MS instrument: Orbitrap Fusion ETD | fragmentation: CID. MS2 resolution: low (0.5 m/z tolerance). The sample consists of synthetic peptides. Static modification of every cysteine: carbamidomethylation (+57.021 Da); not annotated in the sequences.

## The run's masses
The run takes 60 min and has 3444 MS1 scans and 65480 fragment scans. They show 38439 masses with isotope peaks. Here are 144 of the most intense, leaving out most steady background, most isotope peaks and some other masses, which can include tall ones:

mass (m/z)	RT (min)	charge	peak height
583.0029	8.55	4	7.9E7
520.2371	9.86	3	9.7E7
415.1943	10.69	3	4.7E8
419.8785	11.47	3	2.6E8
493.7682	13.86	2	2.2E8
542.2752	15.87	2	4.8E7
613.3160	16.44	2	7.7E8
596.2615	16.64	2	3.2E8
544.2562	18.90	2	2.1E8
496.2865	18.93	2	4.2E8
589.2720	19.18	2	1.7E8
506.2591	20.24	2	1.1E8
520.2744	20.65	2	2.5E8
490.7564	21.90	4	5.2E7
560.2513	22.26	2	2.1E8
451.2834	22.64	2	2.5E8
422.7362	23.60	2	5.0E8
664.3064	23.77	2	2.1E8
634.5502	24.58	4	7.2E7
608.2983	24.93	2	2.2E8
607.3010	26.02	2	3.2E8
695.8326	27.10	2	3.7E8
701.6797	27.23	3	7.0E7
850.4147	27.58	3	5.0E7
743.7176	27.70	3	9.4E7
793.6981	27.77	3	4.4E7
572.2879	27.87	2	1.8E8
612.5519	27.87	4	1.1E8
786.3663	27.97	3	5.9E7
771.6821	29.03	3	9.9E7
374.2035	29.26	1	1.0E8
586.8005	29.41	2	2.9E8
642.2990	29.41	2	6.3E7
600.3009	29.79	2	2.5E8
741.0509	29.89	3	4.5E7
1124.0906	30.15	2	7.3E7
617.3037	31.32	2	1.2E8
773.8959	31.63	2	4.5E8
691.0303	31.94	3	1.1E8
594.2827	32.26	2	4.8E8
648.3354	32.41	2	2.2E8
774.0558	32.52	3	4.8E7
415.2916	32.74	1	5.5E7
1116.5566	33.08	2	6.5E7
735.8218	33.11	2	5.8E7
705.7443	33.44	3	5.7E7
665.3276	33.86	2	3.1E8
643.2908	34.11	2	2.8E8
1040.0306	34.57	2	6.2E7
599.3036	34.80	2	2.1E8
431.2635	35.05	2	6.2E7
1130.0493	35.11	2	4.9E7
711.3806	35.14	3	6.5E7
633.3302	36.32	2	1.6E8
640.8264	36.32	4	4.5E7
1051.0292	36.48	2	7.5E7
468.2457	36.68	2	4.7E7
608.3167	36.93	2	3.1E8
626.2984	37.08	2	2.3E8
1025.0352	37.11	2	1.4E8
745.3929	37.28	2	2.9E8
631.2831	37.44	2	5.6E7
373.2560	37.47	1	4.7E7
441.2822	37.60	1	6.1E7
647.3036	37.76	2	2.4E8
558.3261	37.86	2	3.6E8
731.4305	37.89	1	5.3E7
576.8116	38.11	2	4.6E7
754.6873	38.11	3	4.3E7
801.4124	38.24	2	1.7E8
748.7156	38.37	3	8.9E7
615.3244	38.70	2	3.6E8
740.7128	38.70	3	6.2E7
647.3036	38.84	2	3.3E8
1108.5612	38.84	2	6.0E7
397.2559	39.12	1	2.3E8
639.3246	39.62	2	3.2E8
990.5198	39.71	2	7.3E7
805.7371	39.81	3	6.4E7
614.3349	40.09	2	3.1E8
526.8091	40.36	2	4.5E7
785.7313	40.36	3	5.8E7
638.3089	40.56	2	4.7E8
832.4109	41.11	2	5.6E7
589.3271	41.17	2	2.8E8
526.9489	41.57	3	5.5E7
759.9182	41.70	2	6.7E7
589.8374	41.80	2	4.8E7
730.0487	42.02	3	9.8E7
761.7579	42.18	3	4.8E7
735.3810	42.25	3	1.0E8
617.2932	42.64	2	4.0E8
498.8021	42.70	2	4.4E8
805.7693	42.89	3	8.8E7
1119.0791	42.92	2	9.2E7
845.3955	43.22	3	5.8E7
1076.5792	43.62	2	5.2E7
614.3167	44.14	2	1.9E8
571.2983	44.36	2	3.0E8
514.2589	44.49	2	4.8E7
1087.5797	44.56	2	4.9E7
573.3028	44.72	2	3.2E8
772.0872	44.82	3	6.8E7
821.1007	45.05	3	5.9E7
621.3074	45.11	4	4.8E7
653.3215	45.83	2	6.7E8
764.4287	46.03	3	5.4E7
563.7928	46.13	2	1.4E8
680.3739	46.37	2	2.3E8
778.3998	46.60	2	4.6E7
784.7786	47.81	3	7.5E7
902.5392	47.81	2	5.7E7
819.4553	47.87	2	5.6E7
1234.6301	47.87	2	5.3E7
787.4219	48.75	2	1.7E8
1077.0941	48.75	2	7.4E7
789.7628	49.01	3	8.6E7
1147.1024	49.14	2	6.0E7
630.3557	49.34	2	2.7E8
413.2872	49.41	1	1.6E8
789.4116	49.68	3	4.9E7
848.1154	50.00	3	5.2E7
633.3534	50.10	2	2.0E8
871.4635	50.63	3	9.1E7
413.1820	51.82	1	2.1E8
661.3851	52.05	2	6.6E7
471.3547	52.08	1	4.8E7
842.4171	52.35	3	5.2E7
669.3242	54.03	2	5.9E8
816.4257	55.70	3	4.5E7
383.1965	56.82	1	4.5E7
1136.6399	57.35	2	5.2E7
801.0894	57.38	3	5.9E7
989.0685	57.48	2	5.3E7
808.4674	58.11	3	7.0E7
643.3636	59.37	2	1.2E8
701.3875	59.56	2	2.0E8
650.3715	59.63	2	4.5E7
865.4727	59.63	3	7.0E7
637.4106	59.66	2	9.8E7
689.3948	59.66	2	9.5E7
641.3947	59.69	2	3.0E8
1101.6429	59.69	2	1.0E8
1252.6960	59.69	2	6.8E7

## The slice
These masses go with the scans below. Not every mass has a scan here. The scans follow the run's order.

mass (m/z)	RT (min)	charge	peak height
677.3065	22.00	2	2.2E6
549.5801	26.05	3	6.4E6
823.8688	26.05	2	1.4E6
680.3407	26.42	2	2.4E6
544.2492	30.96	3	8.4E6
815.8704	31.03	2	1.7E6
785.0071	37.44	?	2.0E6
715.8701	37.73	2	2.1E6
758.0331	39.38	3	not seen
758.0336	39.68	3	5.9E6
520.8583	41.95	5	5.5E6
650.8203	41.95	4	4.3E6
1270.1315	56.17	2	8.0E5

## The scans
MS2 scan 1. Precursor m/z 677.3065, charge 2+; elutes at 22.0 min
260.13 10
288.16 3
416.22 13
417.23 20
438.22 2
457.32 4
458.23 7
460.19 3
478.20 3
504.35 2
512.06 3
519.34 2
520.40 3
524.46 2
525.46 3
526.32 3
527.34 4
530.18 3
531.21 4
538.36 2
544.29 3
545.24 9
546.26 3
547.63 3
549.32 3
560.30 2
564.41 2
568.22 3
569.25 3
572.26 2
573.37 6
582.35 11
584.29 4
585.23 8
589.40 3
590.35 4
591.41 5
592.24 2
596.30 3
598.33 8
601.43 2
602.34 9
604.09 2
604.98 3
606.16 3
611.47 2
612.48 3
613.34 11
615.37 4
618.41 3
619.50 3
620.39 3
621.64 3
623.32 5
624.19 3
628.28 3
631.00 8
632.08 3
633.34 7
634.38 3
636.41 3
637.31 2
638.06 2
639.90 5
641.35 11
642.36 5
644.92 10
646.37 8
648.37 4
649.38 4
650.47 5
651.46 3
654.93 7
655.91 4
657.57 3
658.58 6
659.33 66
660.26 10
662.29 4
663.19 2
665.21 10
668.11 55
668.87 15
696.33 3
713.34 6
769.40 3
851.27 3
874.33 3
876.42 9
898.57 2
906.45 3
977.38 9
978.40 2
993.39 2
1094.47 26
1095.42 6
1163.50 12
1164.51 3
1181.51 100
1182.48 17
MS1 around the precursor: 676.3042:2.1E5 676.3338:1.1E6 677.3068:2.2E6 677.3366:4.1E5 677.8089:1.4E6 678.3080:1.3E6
Candidate: ASFATYQHSTSPG (confidence 0.99)
Fragment matches: b11 at 1181.51 | precursor-H2O 2+ at 668.11 | b10 at 1094.47 | b11 iso1 at 1182.48 | b11-H2O at 1163.50 | b11-H2O 2+ at 582.35 | b6 at 641.35 | y3 at 260.13 | y9 at 977.38 | y8 at 876.42 | y6 at 585.23 | b10 iso1 at 1095.42 | y7 at 713.34 | b6-H2O at 623.32 | b6 iso1 at 642.36 | b7 at 769.40 | b5 at 478.20 | b8 at 906.45 | b3-H2O at 288.16 | b5-H2O at 460.19 | y7-NH3 at 696.33 | b9 at 993.39 | y9 iso1 at 978.40

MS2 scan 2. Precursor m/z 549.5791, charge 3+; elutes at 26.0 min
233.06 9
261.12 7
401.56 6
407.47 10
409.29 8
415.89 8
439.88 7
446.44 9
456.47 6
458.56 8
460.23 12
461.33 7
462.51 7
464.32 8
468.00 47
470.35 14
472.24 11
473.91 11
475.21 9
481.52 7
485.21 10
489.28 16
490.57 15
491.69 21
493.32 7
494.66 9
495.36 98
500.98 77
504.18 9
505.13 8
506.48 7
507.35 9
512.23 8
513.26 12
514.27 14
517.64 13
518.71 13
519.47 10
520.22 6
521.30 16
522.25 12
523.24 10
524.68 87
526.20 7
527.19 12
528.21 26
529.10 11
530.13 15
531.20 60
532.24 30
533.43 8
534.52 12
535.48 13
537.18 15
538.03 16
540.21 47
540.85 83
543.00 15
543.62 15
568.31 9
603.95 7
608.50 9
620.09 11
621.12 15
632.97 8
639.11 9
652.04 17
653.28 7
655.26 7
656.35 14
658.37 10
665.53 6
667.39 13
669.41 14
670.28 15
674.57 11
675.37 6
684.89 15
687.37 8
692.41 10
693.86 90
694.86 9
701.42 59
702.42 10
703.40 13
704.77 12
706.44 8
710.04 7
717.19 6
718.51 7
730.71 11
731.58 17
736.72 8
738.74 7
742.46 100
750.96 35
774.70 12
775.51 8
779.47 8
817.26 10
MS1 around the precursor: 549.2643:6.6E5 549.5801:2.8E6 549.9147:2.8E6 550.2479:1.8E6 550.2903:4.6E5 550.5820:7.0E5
Candidate: YPAVHVYM(+15.99)DGDHVAG (confidence 0.99)
Fragment matches: y14 2+ at 742.46 | y14 3+ at 495.36 | y13 2+ at 693.86 | b14 3+ at 524.68 | b13 3+ at 500.98 | b12 2+ at 701.42 | y10 2+ at 540.21 | b12 3+ at 468.00 | b13 2+ at 750.96 | y7 at 670.28 | b6 at 667.39 | y8 at 817.26 | y12 2+ at 658.37 | b5 at 568.31 | y8 2+ at 409.29 | b7 2+ at 415.89 | b11 2+ at 632.97 | b2 at 261.12

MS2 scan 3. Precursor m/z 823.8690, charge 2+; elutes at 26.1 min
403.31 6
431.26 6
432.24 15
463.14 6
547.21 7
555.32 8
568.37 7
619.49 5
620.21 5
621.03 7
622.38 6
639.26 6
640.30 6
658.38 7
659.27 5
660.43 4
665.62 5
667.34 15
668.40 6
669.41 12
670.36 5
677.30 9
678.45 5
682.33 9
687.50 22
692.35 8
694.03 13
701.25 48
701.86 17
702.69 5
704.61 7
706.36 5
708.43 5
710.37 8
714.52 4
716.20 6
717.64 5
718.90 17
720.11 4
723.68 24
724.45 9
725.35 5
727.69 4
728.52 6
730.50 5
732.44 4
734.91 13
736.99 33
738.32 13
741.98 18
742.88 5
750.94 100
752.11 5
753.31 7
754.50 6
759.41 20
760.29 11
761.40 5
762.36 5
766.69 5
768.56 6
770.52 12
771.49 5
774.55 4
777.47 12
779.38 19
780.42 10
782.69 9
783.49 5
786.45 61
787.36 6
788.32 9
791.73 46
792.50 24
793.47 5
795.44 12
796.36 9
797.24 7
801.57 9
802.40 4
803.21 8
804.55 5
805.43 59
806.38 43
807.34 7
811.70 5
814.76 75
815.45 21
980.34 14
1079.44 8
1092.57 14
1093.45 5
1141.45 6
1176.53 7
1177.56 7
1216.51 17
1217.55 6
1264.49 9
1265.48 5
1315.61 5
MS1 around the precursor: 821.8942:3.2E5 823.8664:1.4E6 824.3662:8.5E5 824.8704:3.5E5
Same neutral mass as scan 2, at another charge and at about the same time. Recurring here: scan 2's b5, b6, b12 2+, b13 2+ and y13 2+.
Candidate: YPAVHVYM(+15.99)DGDHVAG (confidence 0.99)
Fragment matches: b13 2+ at 750.94 | precursor-H2O 2+ at 814.76 | b14 2+ at 786.45 | b12 2+ at 701.25 | y11 at 1216.51 | b6 at 667.34 | b9 at 1092.57 | y9 at 980.34 | y13 2+ at 694.03 | b11 at 1264.49 | y6 at 555.32 | y10 at 1079.44 | b5 at 568.37 | b4 at 431.26 | b6 iso1 at 668.40 | a4 at 403.31 | y11 iso1 at 1217.55 | y12 at 1315.61 | b11 iso1 at 1265.48 | b9 iso1 at 1093.45

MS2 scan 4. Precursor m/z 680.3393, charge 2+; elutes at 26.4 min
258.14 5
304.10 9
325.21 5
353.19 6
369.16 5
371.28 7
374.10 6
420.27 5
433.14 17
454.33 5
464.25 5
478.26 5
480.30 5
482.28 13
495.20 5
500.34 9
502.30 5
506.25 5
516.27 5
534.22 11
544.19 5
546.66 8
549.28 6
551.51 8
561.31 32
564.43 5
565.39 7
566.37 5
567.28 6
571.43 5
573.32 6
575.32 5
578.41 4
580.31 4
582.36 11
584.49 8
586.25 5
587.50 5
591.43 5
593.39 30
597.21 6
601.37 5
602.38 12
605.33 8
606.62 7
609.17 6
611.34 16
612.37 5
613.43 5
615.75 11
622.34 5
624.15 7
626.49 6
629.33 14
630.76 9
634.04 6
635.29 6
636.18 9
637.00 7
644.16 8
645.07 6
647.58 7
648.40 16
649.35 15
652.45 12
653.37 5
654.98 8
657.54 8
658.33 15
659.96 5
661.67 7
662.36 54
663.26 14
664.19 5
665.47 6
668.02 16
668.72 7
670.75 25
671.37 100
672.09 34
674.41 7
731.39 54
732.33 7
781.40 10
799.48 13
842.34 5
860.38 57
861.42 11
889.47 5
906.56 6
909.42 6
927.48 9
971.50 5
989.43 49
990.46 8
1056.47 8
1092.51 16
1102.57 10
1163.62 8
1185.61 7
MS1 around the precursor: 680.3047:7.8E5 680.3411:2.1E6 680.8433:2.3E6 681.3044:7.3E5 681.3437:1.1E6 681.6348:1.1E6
Candidate: VGTLEEGIQEER (confidence 0.99)
Fragment matches: precursor-H2O 2+ at 671.37 | y7 at 860.38 | y6 at 731.39 | y8 at 989.43 | y4 at 561.31 | y3 at 433.14 | b6-H2O at 611.34 | a7 at 658.33 | b6 at 629.33 | b5-H2O at 482.28 | b8 at 799.48 | y10 2+ at 602.38 | y7 iso1 at 861.42 | b8-H2O at 781.40 | y9 at 1102.57 | b9 at 927.48 | y2 at 304.10 | y11 2+ at 630.76 | b5 at 500.34 | b10 at 1056.47 | y8 iso1 at 990.46 | y5 at 674.41 | y6 iso1 at 732.33 | b4 at 371.28 | b4-H2O at 353.19 | b9-H2O at 909.42 | a6 at 601.37 | y8-H2O at 971.50 | y7-H2O at 842.34 | b6-H2O iso1 at 612.37 | b3 at 258.14

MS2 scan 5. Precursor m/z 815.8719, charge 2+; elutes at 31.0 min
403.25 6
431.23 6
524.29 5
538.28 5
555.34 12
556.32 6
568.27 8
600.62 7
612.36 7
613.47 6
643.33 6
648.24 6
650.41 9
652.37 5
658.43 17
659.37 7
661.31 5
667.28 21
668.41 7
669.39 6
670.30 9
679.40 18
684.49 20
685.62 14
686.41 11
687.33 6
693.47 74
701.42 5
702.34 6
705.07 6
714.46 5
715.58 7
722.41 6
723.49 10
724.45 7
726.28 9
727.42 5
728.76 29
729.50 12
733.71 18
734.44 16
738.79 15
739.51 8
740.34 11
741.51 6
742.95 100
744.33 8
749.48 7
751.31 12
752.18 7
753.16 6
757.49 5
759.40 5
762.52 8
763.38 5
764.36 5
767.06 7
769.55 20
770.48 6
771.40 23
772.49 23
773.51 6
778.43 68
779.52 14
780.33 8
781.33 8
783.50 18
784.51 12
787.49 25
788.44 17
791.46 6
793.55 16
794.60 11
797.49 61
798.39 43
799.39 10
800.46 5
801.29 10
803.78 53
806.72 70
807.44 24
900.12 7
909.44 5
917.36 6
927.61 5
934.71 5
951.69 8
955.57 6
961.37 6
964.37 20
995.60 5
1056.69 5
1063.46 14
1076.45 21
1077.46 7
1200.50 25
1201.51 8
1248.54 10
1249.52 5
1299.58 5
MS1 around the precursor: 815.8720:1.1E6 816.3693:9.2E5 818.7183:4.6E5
Compared with scan 2, this peptide measures about 15.99 Da lighter. Recurring here: that scan's b5, b6 and y7. Shifted by that mass, divided by the ion's charge: scan 2's b12 2+ to 693.47, b13 2+ to 742.95, y8 to 801.29, y14 2+ to 734.44.
Candidate: YPAVHVYMDGDHVAG (confidence 0.99)
Fragment matches: b13 2+ at 742.95 | b12 2+ at 693.47 | precursor-H2O 2+ at 806.72 | b14 2+ at 778.43 | y11 at 1200.50 | b9 at 1076.45 | b6 at 667.28 | y9 at 964.37 | y14 2+ at 734.44 | y10 at 1063.46 | y6 at 555.34 | b11 at 1248.54 | y8 at 801.29 | y7 at 670.30 | b5 at 568.27 | y11 iso1 at 1201.51 | b6 iso1 at 668.41 | b9 iso1 at 1077.46 | a4 at 403.25 | b4 at 431.23 | b8 at 961.37 | b11 iso1 at 1249.52 | y12 at 1299.58

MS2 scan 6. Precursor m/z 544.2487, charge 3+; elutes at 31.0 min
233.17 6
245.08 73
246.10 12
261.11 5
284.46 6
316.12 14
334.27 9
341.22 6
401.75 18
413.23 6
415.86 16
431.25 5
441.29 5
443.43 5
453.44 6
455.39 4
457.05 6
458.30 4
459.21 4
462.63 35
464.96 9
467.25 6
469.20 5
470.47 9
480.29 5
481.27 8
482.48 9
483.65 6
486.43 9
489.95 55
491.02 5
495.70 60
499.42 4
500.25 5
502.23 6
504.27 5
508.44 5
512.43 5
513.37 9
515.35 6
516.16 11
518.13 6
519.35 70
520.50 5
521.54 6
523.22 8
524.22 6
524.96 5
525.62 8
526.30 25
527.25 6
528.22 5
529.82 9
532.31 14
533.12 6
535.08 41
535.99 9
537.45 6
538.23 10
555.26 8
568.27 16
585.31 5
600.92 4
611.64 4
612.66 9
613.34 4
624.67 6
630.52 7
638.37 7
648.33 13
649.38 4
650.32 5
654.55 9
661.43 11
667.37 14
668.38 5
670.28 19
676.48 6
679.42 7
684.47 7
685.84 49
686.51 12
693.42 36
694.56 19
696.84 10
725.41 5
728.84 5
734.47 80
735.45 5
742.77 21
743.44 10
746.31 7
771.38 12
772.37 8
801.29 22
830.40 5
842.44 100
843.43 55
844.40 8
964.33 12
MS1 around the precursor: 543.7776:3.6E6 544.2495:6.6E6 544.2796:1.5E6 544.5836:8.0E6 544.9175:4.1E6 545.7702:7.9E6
Same neutral mass as scan 5, at another charge and at about the same time. Shared peaks include that scan's b6, b12 2+, b13 2+, y6, y7, y8, y9 and y14 2+.
Candidate: YPAVHVYMDGDHVAG (confidence 0.99)
Fragment matches: y14 2+ at 734.47 | b14 3+ at 519.35 | b13 3+ at 495.70 | y14 3+ at 489.95 | y13 2+ at 685.84 | b12 2+ at 693.42 | b12 3+ at 462.63 | y8 at 801.29 | b13 2+ at 742.77 | y7 at 670.28 | b5 at 568.27 | b7 2+ at 415.86 | y10 2+ at 532.31 | b6 at 667.37 | y9 at 964.33 | y3 at 246.10 | b6 2+ at 334.27 | b9-H2O 2+ at 529.82 | b8 2+ at 481.27 | y6 at 555.26 | b4-H2O at 413.23 | b7 at 830.40 | b4 at 431.25 | b2 at 261.11 | b6 iso1 at 668.38

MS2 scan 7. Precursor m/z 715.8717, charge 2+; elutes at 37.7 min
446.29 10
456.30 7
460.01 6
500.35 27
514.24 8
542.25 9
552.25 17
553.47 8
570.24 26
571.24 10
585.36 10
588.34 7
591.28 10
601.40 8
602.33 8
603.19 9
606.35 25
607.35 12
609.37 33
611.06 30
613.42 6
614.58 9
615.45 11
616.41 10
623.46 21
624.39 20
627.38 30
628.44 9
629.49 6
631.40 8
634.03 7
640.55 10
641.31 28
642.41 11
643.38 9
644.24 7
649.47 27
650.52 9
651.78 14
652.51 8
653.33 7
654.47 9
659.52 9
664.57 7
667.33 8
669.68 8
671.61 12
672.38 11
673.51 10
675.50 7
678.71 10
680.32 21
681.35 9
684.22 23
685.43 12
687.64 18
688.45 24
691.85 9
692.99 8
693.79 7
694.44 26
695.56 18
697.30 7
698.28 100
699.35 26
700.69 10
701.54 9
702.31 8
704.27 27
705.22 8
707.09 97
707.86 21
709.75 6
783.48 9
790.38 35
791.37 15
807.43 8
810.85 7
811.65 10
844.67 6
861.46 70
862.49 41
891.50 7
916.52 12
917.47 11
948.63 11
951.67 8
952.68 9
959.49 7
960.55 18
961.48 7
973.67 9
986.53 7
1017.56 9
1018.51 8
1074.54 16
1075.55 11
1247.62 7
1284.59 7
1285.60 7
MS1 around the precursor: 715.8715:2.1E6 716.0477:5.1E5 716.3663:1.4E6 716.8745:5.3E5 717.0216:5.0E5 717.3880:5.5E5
Candidate: ALGDGGVAALCEGLK (confidence 0.99)
Fragment matches: precursor-H2O 2+ at 707.09 | y8 at 861.46 | y8 iso1 at 862.49 | y7 at 790.38 | b8 at 641.31 | b7 at 570.24 | b9-H2O at 694.44 | y5 at 606.35 | y14 2+ at 680.32 | y9 at 960.55 | b7-H2O at 552.25 | y11 at 1074.54 | y7 iso1 at 791.37 | y5 iso1 at 607.35 | y11 iso1 at 1075.55 | b8 iso1 at 642.41 | b7 iso1 at 571.24 | y4 at 446.29 | y10 at 1017.56 | b10-H2O at 807.43 | b14 at 1284.59 | b14 iso1 at 1285.60 | y9 iso1 at 961.48 | y5-H2O at 588.34 | a8 at 613.42

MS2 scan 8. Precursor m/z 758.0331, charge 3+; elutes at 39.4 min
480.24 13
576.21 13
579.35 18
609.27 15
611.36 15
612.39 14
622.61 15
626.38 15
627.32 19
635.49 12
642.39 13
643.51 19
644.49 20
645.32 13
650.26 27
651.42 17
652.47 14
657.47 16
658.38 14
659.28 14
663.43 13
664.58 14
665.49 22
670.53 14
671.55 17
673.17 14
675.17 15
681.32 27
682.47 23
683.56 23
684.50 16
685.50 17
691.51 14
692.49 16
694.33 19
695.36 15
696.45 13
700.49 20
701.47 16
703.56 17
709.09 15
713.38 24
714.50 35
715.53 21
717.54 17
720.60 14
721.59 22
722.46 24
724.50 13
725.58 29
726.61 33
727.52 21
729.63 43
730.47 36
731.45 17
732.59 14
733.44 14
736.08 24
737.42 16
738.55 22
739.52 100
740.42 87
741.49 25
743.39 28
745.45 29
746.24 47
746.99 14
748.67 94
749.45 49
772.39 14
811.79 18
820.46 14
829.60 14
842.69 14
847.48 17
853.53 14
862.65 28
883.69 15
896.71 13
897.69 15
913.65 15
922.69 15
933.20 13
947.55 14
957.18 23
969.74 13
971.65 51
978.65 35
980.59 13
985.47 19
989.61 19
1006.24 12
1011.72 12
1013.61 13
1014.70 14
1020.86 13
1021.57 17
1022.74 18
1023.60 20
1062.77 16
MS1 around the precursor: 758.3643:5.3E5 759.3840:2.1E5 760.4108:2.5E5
Candidate: SYYSHLSGGLGCGLAVAVTM(+15.99)GR (confidence 0.90)
Fragment matches: b14 2+ at 726.61 | y6 at 650.26 | y5 at 579.35 | b17 2+ at 847.48 | b19 2+ at 947.55 | b13 2+ at 670.53 | y8 at 820.46 | y4 at 480.24 | y20 2+ at 1011.72

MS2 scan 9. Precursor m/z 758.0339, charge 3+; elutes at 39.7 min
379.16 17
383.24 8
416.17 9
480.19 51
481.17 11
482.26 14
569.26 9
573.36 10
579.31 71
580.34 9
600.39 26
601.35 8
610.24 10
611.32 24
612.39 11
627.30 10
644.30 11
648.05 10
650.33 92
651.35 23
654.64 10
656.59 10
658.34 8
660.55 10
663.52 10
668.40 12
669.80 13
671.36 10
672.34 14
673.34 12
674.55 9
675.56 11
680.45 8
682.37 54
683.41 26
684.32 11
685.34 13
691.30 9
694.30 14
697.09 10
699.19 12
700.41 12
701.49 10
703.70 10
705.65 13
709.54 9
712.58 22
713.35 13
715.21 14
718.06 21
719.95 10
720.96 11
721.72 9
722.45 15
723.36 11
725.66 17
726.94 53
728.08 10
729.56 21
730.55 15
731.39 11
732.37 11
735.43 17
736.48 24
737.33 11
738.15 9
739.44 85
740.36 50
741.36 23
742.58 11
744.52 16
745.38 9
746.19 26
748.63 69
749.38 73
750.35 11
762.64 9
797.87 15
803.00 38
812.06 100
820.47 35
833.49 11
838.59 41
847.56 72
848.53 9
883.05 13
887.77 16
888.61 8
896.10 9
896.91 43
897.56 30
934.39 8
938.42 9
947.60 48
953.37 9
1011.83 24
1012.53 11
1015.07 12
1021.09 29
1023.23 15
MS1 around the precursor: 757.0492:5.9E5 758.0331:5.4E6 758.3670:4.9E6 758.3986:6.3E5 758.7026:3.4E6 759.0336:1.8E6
The same precursor as scan 8 and at about the same time. The peaks in common include that scan's b14 2+, b17 2+, b19 2+, y4, y5, y6 and y8.
Candidate: SYYSHLSGGLGCGLAVAVTM(+15.99)GR (confidence 0.99)
Fragment matches: b16 2+ at 812.06 | y6 at 650.33 | y7 at 749.38 | b17 2+ at 847.56 | y5 at 579.31 | b14 2+ at 726.94 | y4 at 480.19 | b19 2+ at 947.60 | b18 2+ at 896.91 | b16-H2O 2+ at 803.00 | y8 at 820.47 | b20 2+ at 1021.09 | y6 iso1 at 651.35 | y15 2+ or b14-H2O 2+ at 718.06 | y3 at 379.16 | y4 iso1 at 481.17 | y7 iso1 at 750.35 | y5 iso1 at 580.34 | b9-H2O at 934.39

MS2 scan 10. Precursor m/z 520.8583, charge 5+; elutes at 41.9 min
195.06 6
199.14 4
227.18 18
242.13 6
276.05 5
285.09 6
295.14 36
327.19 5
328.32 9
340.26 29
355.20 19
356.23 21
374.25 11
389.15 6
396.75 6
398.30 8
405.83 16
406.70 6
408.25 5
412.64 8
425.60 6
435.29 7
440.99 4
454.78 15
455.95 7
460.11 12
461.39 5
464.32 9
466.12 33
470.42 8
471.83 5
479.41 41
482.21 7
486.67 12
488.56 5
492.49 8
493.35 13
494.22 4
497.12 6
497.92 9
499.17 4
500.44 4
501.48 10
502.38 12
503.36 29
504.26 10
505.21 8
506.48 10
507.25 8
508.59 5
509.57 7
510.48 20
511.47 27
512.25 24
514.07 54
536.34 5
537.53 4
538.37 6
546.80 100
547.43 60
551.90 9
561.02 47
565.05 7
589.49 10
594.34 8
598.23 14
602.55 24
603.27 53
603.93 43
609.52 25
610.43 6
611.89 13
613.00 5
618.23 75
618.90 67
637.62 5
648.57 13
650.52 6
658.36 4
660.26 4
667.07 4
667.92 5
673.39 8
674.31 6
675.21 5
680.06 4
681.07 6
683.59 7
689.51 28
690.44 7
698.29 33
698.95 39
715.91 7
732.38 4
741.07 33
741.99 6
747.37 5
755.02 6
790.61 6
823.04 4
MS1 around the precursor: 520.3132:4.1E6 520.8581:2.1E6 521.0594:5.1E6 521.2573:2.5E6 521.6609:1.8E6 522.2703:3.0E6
Candidate: GHFNTTHLLALCDYFHHTFIR (confidence 0.99)
Fragment matches: b10 2+ at 546.80 | b11 2+ at 603.27 | y8 2+ at 561.02 | y7 2+ at 479.41 | b13 2+ at 741.07 | y10 3+ at 466.12 | y10 2+ at 698.29 | b9 2+ at 511.47 | y6 2+ at 405.83 | b8 2+ at 454.78 | y15 3+ at 648.57 | b7 2+ at 398.30 | y5 at 673.39 | y3 at 435.29 | b2 at 195.06 | y4 at 536.34 | b6 at 658.36

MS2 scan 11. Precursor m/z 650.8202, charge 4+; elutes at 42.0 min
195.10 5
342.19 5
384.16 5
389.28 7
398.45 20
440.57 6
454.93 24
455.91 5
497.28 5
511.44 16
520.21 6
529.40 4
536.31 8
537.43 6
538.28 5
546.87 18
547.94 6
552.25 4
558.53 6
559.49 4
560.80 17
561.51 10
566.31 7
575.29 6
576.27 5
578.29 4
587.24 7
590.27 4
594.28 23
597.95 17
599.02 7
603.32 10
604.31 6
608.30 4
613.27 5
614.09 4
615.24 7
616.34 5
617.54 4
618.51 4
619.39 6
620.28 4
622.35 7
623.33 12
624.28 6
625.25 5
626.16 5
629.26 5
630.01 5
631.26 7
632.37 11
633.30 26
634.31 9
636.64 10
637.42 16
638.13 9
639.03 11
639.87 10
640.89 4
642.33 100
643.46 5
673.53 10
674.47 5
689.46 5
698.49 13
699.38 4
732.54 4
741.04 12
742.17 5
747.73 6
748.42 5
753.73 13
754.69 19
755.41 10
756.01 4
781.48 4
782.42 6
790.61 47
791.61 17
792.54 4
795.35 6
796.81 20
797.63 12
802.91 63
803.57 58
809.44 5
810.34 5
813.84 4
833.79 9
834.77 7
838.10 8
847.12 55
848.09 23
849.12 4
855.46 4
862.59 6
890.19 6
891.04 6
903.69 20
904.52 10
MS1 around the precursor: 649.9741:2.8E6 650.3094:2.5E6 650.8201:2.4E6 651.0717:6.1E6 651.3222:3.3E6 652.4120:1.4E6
Same neutral mass as scan 10, in a different charge state and at about the same time. The peaks in common include scan 10's b9 2+, b10 2+, b11 2+, b13 2+, y4, y5, y8 2+ and y10 2+.
Candidate: GHFNTTHLLALCDYFHHTFIR (confidence 0.99)
Fragment matches: y19 3+ at 802.91 | y13 2+ at 847.12 | y12 2+ at 790.61 | b8 2+ at 454.93 | b11-H2O 2+ at 594.28 | y14 2+ at 903.69 | b7 2+ at 398.45 | b10 2+ at 546.87 | b15 3+ at 597.95 | y8 2+ at 560.80 | b9 2+ at 511.44 | y10 2+ at 698.49 | b13 2+ at 741.04 | y5 at 673.53 | b11 2+ at 603.32 | y4 at 536.31 | b7 at 795.35 | y6 at 810.34 | b2 at 195.10 | b3 at 342.19 | y5 iso1 at 674.47

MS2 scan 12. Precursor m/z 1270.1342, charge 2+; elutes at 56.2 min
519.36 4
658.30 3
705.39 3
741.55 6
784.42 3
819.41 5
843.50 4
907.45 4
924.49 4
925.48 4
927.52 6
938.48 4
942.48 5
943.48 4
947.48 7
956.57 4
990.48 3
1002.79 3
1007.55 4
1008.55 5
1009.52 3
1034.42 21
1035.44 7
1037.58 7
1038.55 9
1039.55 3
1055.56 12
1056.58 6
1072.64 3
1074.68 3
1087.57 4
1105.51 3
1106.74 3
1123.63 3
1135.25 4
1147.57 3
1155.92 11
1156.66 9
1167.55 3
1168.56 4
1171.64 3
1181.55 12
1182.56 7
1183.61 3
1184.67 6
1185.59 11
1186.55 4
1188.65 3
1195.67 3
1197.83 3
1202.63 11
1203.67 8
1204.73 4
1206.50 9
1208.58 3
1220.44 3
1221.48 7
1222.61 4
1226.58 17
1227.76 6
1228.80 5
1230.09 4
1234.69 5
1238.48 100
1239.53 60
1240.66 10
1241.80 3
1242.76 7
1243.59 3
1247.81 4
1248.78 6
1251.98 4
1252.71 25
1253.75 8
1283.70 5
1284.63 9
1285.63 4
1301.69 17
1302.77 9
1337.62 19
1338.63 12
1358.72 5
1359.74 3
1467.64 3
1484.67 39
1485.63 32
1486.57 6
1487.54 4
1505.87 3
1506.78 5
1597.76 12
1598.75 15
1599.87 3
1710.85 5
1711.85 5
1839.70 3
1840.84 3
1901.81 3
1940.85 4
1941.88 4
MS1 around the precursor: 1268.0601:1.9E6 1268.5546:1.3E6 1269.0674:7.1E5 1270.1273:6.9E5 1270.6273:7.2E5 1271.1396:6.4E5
Candidate: VATNNVTEIIFVGFSQNWSEQR (confidence 0.99)
Fragment matches: y10 at 1238.48 | y10 iso1 at 1239.53 | y12 at 1484.67 | y12 iso1 at 1485.63 | y8 at 1034.42 | y11 at 1337.62 | b12 at 1301.69 | y13 iso1 at 1598.75 | y13 at 1597.76 | y11 iso1 at 1338.63 | y9 at 1181.55 | b10 at 1055.56 | b11 at 1202.63 | b11-NH3 at 1185.59 | b12 iso1 at 1302.77 | b10-NH3 at 1038.55 | b12-NH3 at 1284.63 | b11 iso1 at 1203.67 | y10-NH3 at 1221.48 | b10-H2O at 1037.58 | y9 iso1 at 1182.56 | y8 iso1 at 1035.44 | y7 at 947.48 | b10 iso1 at 1056.58 | b11-H2O at 1184.67 | y14 at 1710.85 | b9 at 942.48 | y14 iso1 at 1711.85 | y6 at 819.41 | b12-H2O at 1283.70 | b13 at 1358.72 | y16 at 1940.85 | b9-NH3 at 925.48 | b9-H2O at 924.49 | y4 at 519.36 | b11-NH3 iso1 at 1186.55 | y10-NH3 iso1 at 1222.61 | y16 iso1 at 1941.88 | b12-NH3 iso1 at 1285.63 | b14 at 1505.87 | b10-NH3 iso1 at 1039.55 | y5 at 705.39 | y12-NH3 at 1467.64 | b13 iso1 at 1359.74

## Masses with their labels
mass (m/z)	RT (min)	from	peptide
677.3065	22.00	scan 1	ASFATYQHSTSPG
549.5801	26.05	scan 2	YPAVHVYM(+15.99)DGDHVAG
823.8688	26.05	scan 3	YPAVHVYM(+15.99)DGDHVAG
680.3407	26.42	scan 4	VGTLEEGIQEER
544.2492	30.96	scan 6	YPAVHVYMDGDHVAG
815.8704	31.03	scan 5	YPAVHVYMDGDHVAG
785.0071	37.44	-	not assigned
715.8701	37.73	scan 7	ALGDGGVAALCEGLK
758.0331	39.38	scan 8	SYYSHLSGGLGCGLAVAVTM(+15.99)GR
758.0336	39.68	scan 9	SYYSHLSGGLGCGLAVAVTM(+15.99)GR
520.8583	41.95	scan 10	GHFNTTHLLALCDYFHHTFIR
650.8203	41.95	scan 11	GHFNTTHLLALCDYFHHTFIR
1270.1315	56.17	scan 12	VATNNVTEIIFVGFSQNWSEQR